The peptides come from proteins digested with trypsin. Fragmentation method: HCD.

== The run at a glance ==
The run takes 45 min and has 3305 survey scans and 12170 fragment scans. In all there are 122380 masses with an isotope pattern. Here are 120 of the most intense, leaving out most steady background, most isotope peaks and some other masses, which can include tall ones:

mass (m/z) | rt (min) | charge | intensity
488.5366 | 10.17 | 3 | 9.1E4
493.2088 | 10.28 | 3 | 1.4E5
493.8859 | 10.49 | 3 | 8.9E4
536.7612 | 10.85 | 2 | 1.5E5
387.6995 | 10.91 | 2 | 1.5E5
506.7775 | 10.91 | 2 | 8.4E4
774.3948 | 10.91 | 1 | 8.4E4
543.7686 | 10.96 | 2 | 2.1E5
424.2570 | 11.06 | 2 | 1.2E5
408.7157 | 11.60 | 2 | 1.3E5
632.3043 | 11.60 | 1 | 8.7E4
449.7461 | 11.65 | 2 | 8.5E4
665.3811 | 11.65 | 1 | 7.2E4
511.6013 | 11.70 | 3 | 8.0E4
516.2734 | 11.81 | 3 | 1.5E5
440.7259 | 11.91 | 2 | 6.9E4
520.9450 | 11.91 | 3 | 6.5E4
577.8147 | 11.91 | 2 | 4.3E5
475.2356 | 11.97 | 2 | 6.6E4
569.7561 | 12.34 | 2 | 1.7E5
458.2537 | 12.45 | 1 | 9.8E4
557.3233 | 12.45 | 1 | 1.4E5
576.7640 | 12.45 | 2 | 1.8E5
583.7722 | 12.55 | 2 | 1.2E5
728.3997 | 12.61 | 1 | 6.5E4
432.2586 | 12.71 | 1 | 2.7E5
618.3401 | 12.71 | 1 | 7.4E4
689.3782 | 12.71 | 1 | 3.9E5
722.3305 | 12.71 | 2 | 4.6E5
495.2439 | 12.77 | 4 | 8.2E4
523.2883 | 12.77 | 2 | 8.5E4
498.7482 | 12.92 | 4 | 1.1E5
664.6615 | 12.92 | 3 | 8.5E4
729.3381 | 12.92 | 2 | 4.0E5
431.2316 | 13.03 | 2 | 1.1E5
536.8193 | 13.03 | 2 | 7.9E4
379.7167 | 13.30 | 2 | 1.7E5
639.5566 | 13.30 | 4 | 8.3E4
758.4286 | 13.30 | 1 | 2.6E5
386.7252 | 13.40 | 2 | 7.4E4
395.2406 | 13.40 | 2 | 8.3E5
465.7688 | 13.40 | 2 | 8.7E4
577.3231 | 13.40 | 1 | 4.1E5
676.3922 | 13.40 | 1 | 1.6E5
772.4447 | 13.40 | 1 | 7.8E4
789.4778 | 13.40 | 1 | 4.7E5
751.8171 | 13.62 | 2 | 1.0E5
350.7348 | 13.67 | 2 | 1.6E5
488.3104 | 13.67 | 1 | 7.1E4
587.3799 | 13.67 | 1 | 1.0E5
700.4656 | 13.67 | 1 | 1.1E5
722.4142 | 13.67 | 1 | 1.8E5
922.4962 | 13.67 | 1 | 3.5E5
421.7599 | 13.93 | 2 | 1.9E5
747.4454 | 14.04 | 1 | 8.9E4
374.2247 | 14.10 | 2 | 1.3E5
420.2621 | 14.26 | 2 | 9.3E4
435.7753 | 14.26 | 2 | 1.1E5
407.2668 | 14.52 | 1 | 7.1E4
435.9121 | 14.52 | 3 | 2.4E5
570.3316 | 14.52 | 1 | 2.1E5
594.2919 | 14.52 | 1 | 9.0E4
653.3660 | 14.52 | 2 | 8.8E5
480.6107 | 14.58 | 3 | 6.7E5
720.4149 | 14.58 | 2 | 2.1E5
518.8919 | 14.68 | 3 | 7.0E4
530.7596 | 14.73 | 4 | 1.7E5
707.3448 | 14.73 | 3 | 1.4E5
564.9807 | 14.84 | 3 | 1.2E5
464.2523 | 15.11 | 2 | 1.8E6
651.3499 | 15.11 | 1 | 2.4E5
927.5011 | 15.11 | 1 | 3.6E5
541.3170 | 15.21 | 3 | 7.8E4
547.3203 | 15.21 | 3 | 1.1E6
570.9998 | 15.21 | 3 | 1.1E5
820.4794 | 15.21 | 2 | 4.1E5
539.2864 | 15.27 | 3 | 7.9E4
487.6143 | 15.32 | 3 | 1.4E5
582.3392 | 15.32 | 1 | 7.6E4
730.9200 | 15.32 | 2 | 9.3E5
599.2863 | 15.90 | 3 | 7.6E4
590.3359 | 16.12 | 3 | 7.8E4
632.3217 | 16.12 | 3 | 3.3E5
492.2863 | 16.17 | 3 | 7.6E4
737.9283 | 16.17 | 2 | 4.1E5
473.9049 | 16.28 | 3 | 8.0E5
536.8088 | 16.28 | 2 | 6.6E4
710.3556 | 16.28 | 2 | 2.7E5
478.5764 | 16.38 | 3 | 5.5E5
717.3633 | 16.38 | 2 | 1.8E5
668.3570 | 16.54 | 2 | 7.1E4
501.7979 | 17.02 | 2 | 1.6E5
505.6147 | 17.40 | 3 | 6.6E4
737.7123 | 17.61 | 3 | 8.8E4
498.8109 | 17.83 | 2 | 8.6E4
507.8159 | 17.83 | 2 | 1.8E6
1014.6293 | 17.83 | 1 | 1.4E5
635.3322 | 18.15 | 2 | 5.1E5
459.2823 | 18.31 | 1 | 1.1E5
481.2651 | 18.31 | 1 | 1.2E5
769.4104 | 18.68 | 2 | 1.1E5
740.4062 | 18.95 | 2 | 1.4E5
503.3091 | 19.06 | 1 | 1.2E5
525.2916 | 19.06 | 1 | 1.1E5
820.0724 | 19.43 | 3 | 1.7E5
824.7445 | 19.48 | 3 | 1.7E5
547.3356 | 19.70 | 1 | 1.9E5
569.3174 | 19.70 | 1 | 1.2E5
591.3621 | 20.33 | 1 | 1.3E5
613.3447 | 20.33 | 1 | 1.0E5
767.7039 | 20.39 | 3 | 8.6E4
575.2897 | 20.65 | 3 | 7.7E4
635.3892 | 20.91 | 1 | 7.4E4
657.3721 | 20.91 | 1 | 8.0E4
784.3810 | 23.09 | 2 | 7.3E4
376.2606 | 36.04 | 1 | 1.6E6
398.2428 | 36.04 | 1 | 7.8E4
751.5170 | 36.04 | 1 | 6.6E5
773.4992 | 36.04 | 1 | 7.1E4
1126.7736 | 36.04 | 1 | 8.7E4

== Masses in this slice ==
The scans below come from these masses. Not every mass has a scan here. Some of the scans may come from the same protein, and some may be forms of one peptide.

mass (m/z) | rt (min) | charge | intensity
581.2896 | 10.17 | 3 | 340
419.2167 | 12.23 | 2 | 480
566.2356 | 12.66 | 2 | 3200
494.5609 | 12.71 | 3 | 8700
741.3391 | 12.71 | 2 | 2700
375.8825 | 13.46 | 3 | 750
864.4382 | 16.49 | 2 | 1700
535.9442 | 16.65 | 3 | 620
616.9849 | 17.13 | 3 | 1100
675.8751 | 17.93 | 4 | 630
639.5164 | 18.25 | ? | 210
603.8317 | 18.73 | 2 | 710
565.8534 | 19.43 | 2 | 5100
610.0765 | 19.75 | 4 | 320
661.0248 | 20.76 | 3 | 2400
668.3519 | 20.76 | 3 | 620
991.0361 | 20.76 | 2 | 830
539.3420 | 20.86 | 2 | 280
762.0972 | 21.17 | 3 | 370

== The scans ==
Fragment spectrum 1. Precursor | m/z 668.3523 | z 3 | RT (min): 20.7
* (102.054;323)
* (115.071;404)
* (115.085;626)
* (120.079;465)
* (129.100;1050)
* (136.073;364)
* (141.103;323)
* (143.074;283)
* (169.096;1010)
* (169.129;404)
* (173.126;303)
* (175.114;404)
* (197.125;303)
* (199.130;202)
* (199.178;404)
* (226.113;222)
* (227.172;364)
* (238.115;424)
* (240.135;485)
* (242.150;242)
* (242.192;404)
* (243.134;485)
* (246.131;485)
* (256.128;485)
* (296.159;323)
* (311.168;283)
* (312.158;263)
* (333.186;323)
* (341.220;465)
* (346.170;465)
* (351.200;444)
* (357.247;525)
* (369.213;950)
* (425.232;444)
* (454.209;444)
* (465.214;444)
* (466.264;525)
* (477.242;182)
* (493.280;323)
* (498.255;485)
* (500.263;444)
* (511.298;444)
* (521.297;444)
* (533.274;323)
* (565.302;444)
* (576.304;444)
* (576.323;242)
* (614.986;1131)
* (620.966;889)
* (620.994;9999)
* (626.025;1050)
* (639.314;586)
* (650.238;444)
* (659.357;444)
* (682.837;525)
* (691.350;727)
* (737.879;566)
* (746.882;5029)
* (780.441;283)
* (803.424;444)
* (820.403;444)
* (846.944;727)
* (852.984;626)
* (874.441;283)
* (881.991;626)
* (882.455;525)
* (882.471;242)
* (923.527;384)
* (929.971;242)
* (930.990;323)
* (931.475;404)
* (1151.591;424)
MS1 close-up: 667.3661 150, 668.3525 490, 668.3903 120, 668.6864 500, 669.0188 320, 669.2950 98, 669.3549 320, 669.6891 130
Peptide call: none found

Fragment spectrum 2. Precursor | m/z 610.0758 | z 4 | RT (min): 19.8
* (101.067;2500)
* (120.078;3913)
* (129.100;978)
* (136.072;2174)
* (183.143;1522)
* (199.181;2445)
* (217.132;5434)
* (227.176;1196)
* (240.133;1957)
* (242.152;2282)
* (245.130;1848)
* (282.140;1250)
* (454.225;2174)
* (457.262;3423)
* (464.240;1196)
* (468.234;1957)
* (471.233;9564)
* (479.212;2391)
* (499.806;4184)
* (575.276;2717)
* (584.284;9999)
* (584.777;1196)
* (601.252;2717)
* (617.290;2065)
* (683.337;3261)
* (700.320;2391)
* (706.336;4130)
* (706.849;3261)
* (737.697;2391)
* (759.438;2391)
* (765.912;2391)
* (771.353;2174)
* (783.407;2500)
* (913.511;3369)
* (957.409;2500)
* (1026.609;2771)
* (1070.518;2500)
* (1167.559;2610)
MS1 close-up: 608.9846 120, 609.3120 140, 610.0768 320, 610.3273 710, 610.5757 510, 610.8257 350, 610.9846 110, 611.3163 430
Peptide call: LLQEKFPGIPFPLDAAVEC[Carbamidomethyl]HR [secure]
Explained peaks: 584.28 (y10++); 471.23 (y12+++); 217.13 (internal FP-CO); 706.34 (y12++); 120.08 (imm. F); 457.26 (b8++); 913.51 (b8); 1026.61 (b9); 575.28 (y10-H2O++); 601.25 (y4); 1167.56 (y10); 957.41 (y8); 1070.52 (y9); 199.18 (a2); 479.21 (y8++); 700.32 (y5); 737.70 (y19+++); 759.44 (b6); 242.15 (internal LQ); 771.35 (y6); 245.13 (internal FP); 227.18 (b2)

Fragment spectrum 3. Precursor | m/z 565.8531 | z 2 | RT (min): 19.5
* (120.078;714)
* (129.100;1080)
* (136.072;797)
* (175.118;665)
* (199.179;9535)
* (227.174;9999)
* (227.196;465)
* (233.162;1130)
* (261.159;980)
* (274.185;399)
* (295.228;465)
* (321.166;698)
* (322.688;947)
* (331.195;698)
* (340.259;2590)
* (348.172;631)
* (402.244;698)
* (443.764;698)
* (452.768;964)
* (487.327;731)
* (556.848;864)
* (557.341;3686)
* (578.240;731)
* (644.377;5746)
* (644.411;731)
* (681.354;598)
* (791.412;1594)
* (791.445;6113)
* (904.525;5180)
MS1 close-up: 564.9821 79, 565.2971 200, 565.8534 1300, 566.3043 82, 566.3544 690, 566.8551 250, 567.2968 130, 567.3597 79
Peptide call: LLLFSPSVVR [secure]
Explained peaks: 227.17 (b2); 199.18 (a2); 791.45 (y7); 644.38 (y6); 904.53 (y8); 557.34 (y5); 340.26 (b3); 233.16 (internal LF-CO); 261.16 (internal LF); 452.77 (y8++); 322.69 (y6++); 556.85 (prec-H2O++); 487.33 (b4); 443.76 (y8-H2O++); 175.12 (y1); 274.19 (y2)

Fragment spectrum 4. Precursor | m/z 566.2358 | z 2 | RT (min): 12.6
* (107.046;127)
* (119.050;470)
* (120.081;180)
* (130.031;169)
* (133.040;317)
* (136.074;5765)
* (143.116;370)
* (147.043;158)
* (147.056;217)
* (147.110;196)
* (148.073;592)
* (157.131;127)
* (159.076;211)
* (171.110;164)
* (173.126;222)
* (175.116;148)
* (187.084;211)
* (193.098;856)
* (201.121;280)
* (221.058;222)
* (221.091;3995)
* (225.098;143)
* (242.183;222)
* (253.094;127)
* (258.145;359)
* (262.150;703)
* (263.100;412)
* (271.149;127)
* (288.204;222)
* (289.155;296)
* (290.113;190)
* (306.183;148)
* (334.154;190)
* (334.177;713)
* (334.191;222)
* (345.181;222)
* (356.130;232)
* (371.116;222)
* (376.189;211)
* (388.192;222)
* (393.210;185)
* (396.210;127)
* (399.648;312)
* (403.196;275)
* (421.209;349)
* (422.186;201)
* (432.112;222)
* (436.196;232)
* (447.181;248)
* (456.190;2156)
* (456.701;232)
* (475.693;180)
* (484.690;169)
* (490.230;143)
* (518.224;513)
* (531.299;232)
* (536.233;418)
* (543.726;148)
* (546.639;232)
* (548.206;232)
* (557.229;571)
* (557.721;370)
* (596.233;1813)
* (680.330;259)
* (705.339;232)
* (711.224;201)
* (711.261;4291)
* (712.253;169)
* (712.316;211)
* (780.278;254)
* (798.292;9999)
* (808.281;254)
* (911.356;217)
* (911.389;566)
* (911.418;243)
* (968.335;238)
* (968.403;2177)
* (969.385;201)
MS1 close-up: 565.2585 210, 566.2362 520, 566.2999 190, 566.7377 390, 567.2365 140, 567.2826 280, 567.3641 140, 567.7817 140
Peptide call: YGLSDC[Carbamidomethyl]C[Propionamide]SR [probable]
Explained peaks: 798.29 (y6); 136.07 (imm. Y); 711.26 (y5); 221.09 (b2); 968.40 (y8); 456.19 (y7++); 596.23 (y4); 193.10 (a2); 334.18 (b3); 262.15 (y2); 557.23 (prec-H2O++); 518.22 (b5-H2O); 536.23 (b5); 557.72 (prec-NH3++); 258.15 (internal GLS); 421.21 (b4); 399.65 (y6++); 403.20 (b4-H2O); 780.28 (y6-H2O); 447.18 (y7-H2O++); 356.13 (y5++); 436.20 (y3); 911.36 (y7); 393.21 (a4); 475.69 (y8-H2O++); 484.69 (y8++); 175.12 (y1); 306.18 (a3)

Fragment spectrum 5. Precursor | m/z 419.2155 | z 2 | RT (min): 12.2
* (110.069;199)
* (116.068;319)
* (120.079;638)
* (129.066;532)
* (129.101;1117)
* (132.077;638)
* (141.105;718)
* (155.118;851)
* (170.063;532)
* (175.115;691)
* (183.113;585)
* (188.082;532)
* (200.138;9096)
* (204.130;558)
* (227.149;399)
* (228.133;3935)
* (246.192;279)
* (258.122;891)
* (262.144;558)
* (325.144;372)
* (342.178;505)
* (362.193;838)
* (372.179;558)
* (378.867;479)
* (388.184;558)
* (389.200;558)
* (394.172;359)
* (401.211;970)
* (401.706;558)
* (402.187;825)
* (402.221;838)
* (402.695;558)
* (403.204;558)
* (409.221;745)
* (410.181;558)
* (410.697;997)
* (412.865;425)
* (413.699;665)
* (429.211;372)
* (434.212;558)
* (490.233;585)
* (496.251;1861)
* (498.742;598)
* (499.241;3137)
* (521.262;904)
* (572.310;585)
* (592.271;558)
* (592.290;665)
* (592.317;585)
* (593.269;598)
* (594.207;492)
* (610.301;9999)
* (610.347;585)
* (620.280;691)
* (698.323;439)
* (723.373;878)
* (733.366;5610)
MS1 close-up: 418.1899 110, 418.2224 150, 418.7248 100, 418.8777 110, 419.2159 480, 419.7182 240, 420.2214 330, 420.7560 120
Peptide call: NINSFSR [probable]
Explained peaks: 610.30 (y5); 200.14 (a2); 228.13 (b2); 496.25 (y4); 410.70 (prec-NH3++); 723.37 (y6); 362.19 (y6++); 409.22 (y3); 592.29 (y5-H2O); 120.08 (imm. F); 593.27 (y5-NH3); 342.18 (b3); 429.21 (b4)

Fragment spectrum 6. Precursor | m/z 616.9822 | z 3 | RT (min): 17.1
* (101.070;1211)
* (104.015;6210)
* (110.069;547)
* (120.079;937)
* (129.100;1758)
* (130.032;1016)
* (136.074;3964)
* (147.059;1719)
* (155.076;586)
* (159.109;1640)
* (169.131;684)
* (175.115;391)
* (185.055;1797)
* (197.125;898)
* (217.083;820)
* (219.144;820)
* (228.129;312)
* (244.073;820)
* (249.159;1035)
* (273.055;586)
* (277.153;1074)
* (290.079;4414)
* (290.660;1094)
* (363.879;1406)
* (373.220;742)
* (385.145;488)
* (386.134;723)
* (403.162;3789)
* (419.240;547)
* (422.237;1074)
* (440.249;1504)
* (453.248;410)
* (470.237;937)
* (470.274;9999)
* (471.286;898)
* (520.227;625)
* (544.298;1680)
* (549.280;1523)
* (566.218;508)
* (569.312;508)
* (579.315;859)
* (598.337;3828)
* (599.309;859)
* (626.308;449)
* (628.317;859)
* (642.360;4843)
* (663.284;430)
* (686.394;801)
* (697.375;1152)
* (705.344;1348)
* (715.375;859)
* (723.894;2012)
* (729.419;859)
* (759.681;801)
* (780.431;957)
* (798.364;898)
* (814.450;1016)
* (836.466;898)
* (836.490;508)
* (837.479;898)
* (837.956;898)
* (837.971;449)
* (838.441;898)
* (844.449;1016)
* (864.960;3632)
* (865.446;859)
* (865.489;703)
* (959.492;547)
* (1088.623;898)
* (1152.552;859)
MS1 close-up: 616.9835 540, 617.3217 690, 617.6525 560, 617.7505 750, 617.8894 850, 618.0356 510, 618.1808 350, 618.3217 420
Peptide call: C[Propionamide]DLYPVKDFVQPPTR [probable]
Explained peaks: 470.27 (y4); 642.36 (y11++); 290.08 (b2); 136.07 (imm. Y); 598.34 (y5); 403.16 (b3); 723.89 (y12++); 147.06 (a1); 544.30 (y9++); 440.25 (internal PVKD); 101.07 (imm. Q); 290.66 (y5-H2O++); 277.15 (internal LY); 422.24 (internal VQPP); 249.16 (internal LY-CO); 780.43 (y13++); 120.08 (imm. F); 837.96 (y14++); 715.38 (y12-NH3++); 1152.55 (b9); 373.22 (y3); 959.49 (y8); 566.22 (b4); 626.31 (b10++); 663.28 (b5); 453.25 (y4-NH3)

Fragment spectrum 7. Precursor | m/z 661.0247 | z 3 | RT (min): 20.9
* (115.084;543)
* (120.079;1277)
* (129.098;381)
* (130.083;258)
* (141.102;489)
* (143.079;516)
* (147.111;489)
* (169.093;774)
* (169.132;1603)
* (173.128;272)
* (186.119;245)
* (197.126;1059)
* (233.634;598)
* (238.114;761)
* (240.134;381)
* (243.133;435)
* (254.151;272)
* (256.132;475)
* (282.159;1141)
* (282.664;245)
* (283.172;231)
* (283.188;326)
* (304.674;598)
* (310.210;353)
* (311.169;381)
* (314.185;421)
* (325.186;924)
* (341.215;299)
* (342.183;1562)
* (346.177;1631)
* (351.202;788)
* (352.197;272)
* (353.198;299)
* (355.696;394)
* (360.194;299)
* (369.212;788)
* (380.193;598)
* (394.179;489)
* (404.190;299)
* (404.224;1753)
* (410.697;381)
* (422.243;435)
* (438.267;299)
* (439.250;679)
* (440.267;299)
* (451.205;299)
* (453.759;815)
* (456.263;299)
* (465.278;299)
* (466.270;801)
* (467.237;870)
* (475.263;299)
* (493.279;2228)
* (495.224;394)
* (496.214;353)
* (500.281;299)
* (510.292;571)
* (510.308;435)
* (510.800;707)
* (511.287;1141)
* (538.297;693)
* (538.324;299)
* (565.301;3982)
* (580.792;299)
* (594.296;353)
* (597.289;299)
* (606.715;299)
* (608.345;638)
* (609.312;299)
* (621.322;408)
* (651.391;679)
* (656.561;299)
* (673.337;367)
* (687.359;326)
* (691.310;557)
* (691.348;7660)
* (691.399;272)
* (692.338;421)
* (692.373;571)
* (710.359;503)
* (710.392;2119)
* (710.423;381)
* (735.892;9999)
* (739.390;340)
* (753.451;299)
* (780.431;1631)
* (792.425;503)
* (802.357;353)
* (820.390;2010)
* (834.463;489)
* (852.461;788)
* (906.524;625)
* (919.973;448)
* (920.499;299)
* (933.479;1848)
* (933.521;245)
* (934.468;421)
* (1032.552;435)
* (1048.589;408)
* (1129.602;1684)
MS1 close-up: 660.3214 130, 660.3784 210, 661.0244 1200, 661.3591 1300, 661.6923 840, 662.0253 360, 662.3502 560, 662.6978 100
Peptide call: AAPASIPPFPVLEPVTSC[Carbamidomethyl]K [secure]
Explained peaks: 735.89 (y13++); 691.35 (y6); 565.30 (y10++); 493.28 (b6-H2O); 820.39 (y7); 933.48 (y8); 1129.60 (y10); 346.18 (y6++); 342.18 (internal PPF); 120.08 (imm. F); 511.29 (b6); 467.24 (y8++); 466.27 (internal PASIP); 369.21 (internal PASI); 852.46 (b9); 651.39 (internal PPFPVL); 608.35 (b7); 380.19 (b5-H2O); 143.08 (b2); 792.43 (y14++); 147.11 (y1); 394.18 (y3); 834.46 (b9-H2O); 256.13 (internal PAS); 919.97 (y17++); 243.13 (internal LE); 1032.55 (y9); 1048.59 (b11); 495.22 (y4); 240.13 (b3); 311.17 (b4); 410.70 (y7++); 673.34 (y6-H2O); 594.30 (y5); 687.36 (y12++)

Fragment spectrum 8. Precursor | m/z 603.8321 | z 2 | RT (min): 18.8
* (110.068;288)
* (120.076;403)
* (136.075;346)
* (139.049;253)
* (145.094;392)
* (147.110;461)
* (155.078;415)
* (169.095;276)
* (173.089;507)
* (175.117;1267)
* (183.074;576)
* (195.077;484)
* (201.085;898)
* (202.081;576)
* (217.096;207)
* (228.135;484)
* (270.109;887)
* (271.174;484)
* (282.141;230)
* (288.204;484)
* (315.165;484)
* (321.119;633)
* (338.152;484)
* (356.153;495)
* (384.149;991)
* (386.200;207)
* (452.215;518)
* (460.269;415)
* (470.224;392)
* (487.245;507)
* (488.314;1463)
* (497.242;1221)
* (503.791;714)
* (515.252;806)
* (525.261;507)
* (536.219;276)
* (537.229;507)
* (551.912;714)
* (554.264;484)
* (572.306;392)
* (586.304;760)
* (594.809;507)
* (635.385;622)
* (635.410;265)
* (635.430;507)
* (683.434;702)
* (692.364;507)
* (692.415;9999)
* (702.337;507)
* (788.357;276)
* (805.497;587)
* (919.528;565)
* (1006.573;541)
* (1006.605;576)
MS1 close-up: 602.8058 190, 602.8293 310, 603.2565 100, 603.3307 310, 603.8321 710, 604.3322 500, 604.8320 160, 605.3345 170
Peptide call: EASNLGFSLLR [secure]
Explained peaks: 692.42 (y6); 488.31 (y4); 175.12 (y1); 497.24 (b5-H2O); 384.15 (b4-H2O); 201.09 (b2); 270.11 (b3-H2O); 515.25 (b5); 503.79 (y9++); 635.39 (y5); 805.50 (y7); 183.07 (b2-H2O); 202.08 (internal SN); 919.53 (y8); 1006.57 (y9); 173.09 (a2); 228.14 (internal NL); 271.17 (y2-NH3); 288.20 (y2); 315.17 (internal SNL); 554.26 (b6-H2O); 460.27 (y8++); 788.36 (b8-H2O); 386.20 (internal ASNL)

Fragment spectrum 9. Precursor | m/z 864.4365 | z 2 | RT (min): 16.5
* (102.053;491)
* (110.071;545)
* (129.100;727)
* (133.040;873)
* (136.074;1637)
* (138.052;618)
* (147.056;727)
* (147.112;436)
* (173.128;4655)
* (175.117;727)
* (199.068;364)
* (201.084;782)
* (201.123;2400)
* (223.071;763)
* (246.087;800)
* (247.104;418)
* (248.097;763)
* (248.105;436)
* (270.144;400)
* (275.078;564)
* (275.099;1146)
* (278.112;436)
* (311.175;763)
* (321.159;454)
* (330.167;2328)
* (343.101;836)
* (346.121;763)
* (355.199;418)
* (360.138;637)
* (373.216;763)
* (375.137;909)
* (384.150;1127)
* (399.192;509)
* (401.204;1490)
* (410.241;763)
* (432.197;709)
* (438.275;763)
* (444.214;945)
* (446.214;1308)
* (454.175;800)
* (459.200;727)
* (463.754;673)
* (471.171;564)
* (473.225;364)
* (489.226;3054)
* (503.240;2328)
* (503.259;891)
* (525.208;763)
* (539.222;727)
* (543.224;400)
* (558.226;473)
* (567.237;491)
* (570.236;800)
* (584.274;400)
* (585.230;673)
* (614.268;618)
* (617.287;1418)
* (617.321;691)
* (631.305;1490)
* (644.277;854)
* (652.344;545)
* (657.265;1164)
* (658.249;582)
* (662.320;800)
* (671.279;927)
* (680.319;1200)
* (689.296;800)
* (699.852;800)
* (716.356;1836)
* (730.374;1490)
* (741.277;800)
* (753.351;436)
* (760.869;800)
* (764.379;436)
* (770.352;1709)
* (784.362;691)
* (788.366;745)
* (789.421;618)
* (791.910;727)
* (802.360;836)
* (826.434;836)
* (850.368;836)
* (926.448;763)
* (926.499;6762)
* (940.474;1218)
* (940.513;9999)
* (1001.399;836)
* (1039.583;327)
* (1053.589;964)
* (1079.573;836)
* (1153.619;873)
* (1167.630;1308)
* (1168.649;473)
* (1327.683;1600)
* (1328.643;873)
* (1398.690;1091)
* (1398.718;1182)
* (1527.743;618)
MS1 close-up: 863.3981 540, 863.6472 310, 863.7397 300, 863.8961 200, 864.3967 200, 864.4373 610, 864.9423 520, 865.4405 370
Peptide call: TVEAC[Carbamidomethyl]NLPIVQGPC[Propionamide]R [favoured]
Explained peaks: 940.51 (y8); 173.13 (a2); 201.12 (b2); 330.17 (b3); 503.24 (y4); 770.35 (b7-H2O); 1327.68 (y11); 401.20 (b4); 631.31 (y5); 730.37 (y6); 446.21 (y3); 1167.63 (y10); 657.27 (b6-H2O); 1398.69 (y12); 1053.59 (y9); 826.43 (y7-NH3); 1079.57 (b10-H2O); 699.85 (y12++); 346.12 (internal AC[Carbamidomethyl]N); 438.28 (internal NLPI); 788.37 (b7); 175.12 (y1); 459.20 (internal AC[Carbamidomethyl]NL); 614.27 (y5-NH3); 1527.74 (y13); 658.25 (b6-NH3); 764.38 (y13++); 543.22 (b5-H2O)

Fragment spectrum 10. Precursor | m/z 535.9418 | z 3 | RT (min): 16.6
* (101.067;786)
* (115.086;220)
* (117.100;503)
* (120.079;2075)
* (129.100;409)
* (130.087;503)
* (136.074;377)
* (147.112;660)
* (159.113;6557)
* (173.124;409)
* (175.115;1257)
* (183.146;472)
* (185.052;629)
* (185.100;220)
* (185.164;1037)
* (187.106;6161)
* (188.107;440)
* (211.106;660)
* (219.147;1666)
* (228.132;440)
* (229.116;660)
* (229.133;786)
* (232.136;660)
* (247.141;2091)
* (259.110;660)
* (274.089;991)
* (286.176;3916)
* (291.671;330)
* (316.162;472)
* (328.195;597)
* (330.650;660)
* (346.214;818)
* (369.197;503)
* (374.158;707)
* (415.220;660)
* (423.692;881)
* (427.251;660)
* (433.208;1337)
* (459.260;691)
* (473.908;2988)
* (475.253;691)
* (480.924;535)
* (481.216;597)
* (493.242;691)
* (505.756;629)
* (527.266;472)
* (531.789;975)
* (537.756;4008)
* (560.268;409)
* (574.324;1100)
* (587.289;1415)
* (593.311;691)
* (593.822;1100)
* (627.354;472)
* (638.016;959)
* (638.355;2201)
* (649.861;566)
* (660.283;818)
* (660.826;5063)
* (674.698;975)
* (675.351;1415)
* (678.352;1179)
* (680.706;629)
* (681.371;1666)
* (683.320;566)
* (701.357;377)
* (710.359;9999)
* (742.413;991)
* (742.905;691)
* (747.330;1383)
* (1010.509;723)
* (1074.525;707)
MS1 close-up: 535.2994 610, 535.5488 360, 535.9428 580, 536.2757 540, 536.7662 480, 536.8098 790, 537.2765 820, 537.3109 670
Peptide call: SVVFVIDVSGSM[Oxidation]HGR [secure]
Explained peaks: 710.36 (y13++); 159.11 (a2); 187.11 (b2); 660.83 (y12++); 537.76 (y10++); 286.18 (b3); 473.91 (y13+++); 247.14 (internal VF); 120.08 (imm. F); 219.15 (internal VF-CO); 587.29 (y11++); 747.33 (y7); 175.12 (y1); 678.35 (y13-CH4SO++); 742.41 (b7-H2O); 423.69 (y8++); 346.21 (internal VVF); 660.28 (y6); 374.16 (y7++); 475.25 (internal FVID); 229.12 (internal ID); 232.14 (y2); 330.65 (y6++); 415.22 (internal IDVS); 427.25 (internal VIDV); 505.76 (y10-CH4SO++); 481.22 (y9++); 683.32 (y7-CH4SO); 369.20 (y3); 701.36 (y13-H2O++); 185.10 (y3++)

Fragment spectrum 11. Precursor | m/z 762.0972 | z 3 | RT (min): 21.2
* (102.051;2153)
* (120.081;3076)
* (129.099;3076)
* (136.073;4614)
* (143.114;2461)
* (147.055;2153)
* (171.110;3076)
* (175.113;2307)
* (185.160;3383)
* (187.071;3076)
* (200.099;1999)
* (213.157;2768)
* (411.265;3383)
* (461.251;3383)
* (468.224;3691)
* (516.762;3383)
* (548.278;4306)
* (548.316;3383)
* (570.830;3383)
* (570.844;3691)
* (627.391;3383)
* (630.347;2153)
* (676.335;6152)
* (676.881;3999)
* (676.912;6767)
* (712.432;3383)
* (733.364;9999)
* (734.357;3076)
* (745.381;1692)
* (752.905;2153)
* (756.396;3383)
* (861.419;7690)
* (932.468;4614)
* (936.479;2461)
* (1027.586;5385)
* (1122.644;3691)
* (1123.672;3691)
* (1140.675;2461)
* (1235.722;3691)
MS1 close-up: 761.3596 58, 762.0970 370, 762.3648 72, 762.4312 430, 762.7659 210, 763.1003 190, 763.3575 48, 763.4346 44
Peptide call: VLSSLQTIQGLLVAQGGASSQAR [probable]
Explained peaks: 733.36 (y8); 861.42 (y9); 676.34 (y7); 1027.59 (b10); 932.47 (y10); 548.28 (y5); 1122.64 (b11-H2O); 1235.72 (b12-H2O); 461.25 (y4); 213.16 (b2); 1140.68 (b11)

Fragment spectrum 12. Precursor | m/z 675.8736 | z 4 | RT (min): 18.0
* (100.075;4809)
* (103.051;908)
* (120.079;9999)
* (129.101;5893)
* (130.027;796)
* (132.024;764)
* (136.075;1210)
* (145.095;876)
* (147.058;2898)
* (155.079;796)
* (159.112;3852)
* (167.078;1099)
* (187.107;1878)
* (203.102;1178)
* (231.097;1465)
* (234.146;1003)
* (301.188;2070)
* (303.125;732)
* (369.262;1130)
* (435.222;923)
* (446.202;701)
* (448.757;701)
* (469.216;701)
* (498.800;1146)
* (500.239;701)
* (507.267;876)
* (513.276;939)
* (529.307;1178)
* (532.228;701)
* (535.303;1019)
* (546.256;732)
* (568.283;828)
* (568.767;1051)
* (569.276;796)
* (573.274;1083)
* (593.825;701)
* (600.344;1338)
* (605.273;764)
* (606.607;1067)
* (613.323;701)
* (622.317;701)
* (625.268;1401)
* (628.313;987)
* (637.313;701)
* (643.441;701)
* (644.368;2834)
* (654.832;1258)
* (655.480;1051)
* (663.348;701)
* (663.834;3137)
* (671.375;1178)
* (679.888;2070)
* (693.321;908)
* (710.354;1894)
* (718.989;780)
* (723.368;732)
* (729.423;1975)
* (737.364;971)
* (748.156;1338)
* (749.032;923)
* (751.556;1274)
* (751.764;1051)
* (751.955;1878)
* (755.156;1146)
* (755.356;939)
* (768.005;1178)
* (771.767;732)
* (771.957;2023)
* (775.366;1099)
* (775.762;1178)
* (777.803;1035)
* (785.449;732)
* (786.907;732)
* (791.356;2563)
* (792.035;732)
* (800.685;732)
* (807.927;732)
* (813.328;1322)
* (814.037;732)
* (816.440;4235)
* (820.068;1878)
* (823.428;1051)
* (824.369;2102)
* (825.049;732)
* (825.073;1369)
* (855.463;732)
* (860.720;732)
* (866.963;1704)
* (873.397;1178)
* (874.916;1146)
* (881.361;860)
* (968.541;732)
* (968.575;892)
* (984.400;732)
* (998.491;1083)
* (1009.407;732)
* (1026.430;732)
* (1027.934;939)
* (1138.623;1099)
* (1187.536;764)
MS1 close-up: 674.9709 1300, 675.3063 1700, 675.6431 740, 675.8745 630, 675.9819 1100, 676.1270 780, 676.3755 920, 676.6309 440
Peptide call: VLRPGSSASLTC[Propionamide]VAPLSGVDFQLRR [uncertain]
Explained peaks: 120.08 (imm. F); 816.44 (y14++); 644.37 (y11++); 679.89 (y12++); 729.42 (y13++); 866.96 (y15++); 671.38 (prec-H2O++++); 369.26 (b3); 535.30 (b11++); 807.93 (y14-NH3++); 855.46 (b9); 968.54 (b10); 613.32 (b12-H2O++); 622.32 (b12++); 663.35 (b13-NH3++)

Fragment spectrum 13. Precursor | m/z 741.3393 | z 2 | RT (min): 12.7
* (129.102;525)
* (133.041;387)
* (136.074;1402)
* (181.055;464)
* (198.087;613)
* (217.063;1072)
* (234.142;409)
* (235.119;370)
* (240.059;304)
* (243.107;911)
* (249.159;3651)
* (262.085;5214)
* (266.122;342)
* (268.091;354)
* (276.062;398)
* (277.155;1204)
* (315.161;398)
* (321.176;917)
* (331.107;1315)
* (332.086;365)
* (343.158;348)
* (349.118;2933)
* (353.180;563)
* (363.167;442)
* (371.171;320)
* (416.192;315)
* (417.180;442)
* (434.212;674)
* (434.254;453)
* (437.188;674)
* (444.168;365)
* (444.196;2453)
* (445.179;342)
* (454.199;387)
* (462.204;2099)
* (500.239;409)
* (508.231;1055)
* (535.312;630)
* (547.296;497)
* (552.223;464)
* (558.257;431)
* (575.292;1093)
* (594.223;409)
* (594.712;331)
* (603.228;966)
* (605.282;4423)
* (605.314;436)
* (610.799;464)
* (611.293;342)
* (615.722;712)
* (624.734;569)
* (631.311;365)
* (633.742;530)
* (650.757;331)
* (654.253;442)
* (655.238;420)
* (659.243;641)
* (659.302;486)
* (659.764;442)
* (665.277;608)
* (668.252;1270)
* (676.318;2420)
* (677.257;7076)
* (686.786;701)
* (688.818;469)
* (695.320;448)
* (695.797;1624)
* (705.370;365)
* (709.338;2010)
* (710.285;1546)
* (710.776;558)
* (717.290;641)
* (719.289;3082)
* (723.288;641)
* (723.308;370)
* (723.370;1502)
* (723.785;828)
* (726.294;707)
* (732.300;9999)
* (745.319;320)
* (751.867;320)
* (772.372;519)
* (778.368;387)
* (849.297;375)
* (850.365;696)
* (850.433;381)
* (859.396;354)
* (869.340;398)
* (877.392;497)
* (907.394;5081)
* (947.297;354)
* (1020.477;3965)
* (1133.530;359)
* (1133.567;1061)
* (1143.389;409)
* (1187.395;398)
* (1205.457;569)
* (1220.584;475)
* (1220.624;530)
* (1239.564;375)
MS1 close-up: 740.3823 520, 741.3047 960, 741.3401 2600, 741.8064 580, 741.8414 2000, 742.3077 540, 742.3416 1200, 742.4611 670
Peptide call: M[Oxidation]NSLLGC[Propionamide]APHQHS [probable]
Explained peaks: 262.09 (b2); 907.39 (y8); 605.28 (y5); 1020.48 (y9); 349.12 (b3); 444.20 (b4-H2O); 676.32 (y6); 462.20 (b4); 709.34 (prec-CH4SO++); 331.11 (b3-H2O); 575.29 (b5); 1133.57 (y10); 508.23 (y4); 243.11 (y2); 850.37 (y7); 434.21 (a4); 198.09 (b2-CH4SO); 547.30 (a5); 877.39 (b8); 659.30 (y6-NH3); 1220.58 (y11); 688.82 (b12++); 610.80 (y11++); 417.18 (y7-NH3++); 558.26 (b5-NH3); 500.24 (internal PHQH); 454.20 (y8++); 1239.56 (b11); 332.09 (b3-NH3); 859.40 (b8-H2O); 445.18 (b4-NH3); 611.29 (b11-H2O++); 371.17 (y3)

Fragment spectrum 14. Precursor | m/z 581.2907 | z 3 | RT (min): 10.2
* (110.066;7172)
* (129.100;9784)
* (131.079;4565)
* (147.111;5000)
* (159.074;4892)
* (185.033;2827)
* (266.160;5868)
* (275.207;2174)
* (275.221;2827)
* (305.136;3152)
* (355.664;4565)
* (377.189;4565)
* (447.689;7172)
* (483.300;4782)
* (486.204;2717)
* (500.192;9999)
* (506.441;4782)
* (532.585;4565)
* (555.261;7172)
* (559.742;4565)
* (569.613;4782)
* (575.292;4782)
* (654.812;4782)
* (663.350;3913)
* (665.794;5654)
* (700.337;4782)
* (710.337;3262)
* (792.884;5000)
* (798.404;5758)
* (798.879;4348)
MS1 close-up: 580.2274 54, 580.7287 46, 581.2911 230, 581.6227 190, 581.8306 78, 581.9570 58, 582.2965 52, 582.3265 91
Peptide call: unidentified

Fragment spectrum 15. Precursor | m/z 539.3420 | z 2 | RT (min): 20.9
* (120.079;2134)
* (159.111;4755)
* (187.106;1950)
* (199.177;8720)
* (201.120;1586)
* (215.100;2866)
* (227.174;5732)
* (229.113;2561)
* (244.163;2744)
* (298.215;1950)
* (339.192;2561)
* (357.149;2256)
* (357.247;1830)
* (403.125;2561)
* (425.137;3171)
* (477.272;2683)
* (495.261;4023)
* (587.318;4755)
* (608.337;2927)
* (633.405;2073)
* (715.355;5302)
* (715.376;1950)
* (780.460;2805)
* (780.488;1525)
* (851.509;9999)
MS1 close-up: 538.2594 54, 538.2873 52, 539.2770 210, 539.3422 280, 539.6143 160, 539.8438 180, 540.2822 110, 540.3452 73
Peptide call: ILAFYLLPK [secure]
Explained peaks: 851.51 (y7); 199.18 (a2); 227.17 (b2); 495.26 (internal LAFY); 608.34 (b5); 780.46 (y6); 244.16 (y2); 120.08 (imm. F); 633.41 (y5); 298.22 (b3); 357.25 (y3)

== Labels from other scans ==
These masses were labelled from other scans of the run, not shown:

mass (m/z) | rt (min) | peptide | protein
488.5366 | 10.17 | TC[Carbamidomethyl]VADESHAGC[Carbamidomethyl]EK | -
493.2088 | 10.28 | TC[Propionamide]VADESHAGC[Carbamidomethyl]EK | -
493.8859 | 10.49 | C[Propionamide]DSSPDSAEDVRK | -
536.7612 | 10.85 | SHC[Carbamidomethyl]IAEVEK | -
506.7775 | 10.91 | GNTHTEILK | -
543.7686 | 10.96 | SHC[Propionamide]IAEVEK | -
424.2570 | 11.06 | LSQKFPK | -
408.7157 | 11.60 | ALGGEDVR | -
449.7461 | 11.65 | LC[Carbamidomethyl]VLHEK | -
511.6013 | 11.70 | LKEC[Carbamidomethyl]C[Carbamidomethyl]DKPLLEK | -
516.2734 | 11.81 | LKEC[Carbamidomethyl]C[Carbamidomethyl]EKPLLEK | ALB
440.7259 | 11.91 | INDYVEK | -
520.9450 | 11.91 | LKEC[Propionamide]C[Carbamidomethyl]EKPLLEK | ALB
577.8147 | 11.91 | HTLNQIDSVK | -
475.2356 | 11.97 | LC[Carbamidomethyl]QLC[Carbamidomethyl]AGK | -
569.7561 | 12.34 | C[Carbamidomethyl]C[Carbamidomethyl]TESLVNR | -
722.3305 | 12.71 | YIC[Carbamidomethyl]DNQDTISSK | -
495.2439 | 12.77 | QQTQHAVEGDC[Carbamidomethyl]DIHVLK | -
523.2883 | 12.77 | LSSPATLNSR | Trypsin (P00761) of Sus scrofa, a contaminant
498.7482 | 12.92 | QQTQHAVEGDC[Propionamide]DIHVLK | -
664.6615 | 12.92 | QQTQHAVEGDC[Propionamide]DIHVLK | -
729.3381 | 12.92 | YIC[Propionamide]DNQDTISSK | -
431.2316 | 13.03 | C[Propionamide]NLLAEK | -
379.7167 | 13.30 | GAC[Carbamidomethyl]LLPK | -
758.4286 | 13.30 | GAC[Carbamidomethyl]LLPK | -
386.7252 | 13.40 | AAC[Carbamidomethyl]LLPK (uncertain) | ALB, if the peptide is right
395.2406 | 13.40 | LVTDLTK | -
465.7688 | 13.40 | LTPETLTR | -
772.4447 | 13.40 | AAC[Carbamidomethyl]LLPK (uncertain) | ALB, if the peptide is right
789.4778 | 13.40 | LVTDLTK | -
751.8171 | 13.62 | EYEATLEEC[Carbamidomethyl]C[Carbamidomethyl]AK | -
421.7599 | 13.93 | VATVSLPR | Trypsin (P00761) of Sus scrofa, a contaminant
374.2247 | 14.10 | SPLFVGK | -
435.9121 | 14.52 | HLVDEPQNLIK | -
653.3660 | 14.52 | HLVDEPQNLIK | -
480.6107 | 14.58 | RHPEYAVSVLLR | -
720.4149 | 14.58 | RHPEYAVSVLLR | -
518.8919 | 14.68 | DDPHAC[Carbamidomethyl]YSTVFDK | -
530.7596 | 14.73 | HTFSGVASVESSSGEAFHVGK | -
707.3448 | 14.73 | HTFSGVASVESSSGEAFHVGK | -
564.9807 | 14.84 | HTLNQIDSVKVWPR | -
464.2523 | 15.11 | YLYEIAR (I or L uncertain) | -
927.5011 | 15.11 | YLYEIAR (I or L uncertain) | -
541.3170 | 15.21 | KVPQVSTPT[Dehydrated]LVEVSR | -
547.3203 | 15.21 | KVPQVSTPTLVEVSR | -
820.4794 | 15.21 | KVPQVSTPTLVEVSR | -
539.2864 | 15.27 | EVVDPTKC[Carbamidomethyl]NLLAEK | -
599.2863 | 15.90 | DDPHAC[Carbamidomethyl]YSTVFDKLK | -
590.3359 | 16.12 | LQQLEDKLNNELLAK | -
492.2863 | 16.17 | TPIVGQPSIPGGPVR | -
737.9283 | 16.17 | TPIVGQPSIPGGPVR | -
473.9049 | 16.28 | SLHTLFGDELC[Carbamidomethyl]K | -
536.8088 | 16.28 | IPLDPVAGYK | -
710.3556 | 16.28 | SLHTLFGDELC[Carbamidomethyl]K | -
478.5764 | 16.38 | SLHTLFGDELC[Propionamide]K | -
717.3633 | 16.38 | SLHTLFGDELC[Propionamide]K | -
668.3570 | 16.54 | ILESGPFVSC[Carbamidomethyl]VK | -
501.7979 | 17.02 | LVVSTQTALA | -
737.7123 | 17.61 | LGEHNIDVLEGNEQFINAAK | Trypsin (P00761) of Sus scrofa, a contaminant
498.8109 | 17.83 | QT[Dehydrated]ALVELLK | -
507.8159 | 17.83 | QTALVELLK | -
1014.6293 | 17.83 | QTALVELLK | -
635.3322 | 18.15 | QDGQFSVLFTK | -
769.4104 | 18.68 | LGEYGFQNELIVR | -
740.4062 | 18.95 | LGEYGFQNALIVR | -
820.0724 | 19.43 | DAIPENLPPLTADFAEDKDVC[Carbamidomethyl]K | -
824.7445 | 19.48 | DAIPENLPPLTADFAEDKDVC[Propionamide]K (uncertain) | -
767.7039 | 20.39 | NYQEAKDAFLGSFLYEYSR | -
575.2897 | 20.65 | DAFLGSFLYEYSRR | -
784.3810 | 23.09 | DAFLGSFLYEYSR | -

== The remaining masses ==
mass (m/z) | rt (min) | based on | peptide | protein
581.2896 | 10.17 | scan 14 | no label | -
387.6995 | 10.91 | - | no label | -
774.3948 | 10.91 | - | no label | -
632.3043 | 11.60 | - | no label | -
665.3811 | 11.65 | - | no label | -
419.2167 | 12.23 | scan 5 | NINSFSR | -
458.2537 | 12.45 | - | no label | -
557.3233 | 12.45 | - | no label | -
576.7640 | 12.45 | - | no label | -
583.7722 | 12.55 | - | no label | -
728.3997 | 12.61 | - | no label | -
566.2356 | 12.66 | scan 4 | YGLSDC[Carbamidomethyl]C[Propionamide]SR | -
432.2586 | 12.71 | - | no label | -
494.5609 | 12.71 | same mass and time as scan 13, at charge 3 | M[Oxidation]NSLLGC[Propionamide]APHQHS | -
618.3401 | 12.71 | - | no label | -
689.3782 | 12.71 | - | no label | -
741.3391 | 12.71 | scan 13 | M[Oxidation]NSLLGC[Propionamide]APHQHS | -
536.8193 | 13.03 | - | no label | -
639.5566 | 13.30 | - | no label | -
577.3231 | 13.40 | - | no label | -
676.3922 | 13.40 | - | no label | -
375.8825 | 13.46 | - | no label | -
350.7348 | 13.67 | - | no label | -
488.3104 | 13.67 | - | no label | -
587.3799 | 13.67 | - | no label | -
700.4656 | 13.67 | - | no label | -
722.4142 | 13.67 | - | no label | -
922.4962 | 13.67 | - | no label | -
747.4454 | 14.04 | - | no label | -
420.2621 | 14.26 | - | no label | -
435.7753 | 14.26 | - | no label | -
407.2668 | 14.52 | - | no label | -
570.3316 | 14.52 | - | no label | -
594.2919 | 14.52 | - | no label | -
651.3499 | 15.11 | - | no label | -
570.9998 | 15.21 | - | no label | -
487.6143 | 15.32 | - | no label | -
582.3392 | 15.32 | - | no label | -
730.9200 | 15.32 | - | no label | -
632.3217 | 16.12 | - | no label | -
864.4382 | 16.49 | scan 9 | TVEAC[Carbamidomethyl]NLPIVQGPC[Propionamide]R (uncertain) | -
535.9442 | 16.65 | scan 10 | SVVFVIDVSGSM[Oxidation]HGR | -
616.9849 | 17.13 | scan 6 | C[Propionamide]DLYPVKDFVQPPTR | -
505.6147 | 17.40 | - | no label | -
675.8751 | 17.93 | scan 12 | VLRPGSSASLTC[Propionamide]VAPLSGVDFQLRR (only a guess) | -
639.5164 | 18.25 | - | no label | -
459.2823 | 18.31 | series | probably a PEG-type polymer or detergent, in a series 44.026 Da apart in neutral mass | -
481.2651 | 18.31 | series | probably a PEG-type polymer or detergent, in a series 44.026 Da apart in neutral mass | -
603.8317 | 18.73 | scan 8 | EASNLGFSLLR | -
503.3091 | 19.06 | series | probably a PEG-type polymer or detergent, in a series 44.026 Da apart in neutral mass | -
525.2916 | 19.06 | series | probably a PEG-type polymer or detergent, in a series 44.026 Da apart in neutral mass | -
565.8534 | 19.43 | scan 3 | LLLFSPSVVR | -
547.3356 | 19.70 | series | probably a PEG-type polymer or detergent, in a series 44.026 Da apart in neutral mass | -
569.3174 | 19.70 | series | probably a PEG-type polymer or detergent, in a series 44.026 Da apart in neutral mass | -
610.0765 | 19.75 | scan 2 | LLQEKFPGIPFPLDAAVEC[Carbamidomethyl]HR | -
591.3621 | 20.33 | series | probably a PEG-type polymer or detergent, in a series 44.026 Da apart in neutral mass | -
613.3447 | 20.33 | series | probably a PEG-type polymer or detergent, in a series 44.026 Da apart in neutral mass | -
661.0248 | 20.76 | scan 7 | AAPASIPPFPVLEPVTSC[Carbamidomethyl]K | -
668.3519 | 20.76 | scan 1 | no label | -
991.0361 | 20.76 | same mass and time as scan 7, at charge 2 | AAPASIPPFPVLEPVTSC[Carbamidomethyl]K | -
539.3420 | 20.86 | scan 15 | ILAFYLLPK | -
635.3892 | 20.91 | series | probably a PEG-type polymer or detergent, in a series 44.026 Da apart in neutral mass | -
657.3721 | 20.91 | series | probably a PEG-type polymer or detergent, in a series 44.026 Da apart in neutral mass | -
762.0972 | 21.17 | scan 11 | VLSSLQTIQGLLVAQGGASSQAR | -
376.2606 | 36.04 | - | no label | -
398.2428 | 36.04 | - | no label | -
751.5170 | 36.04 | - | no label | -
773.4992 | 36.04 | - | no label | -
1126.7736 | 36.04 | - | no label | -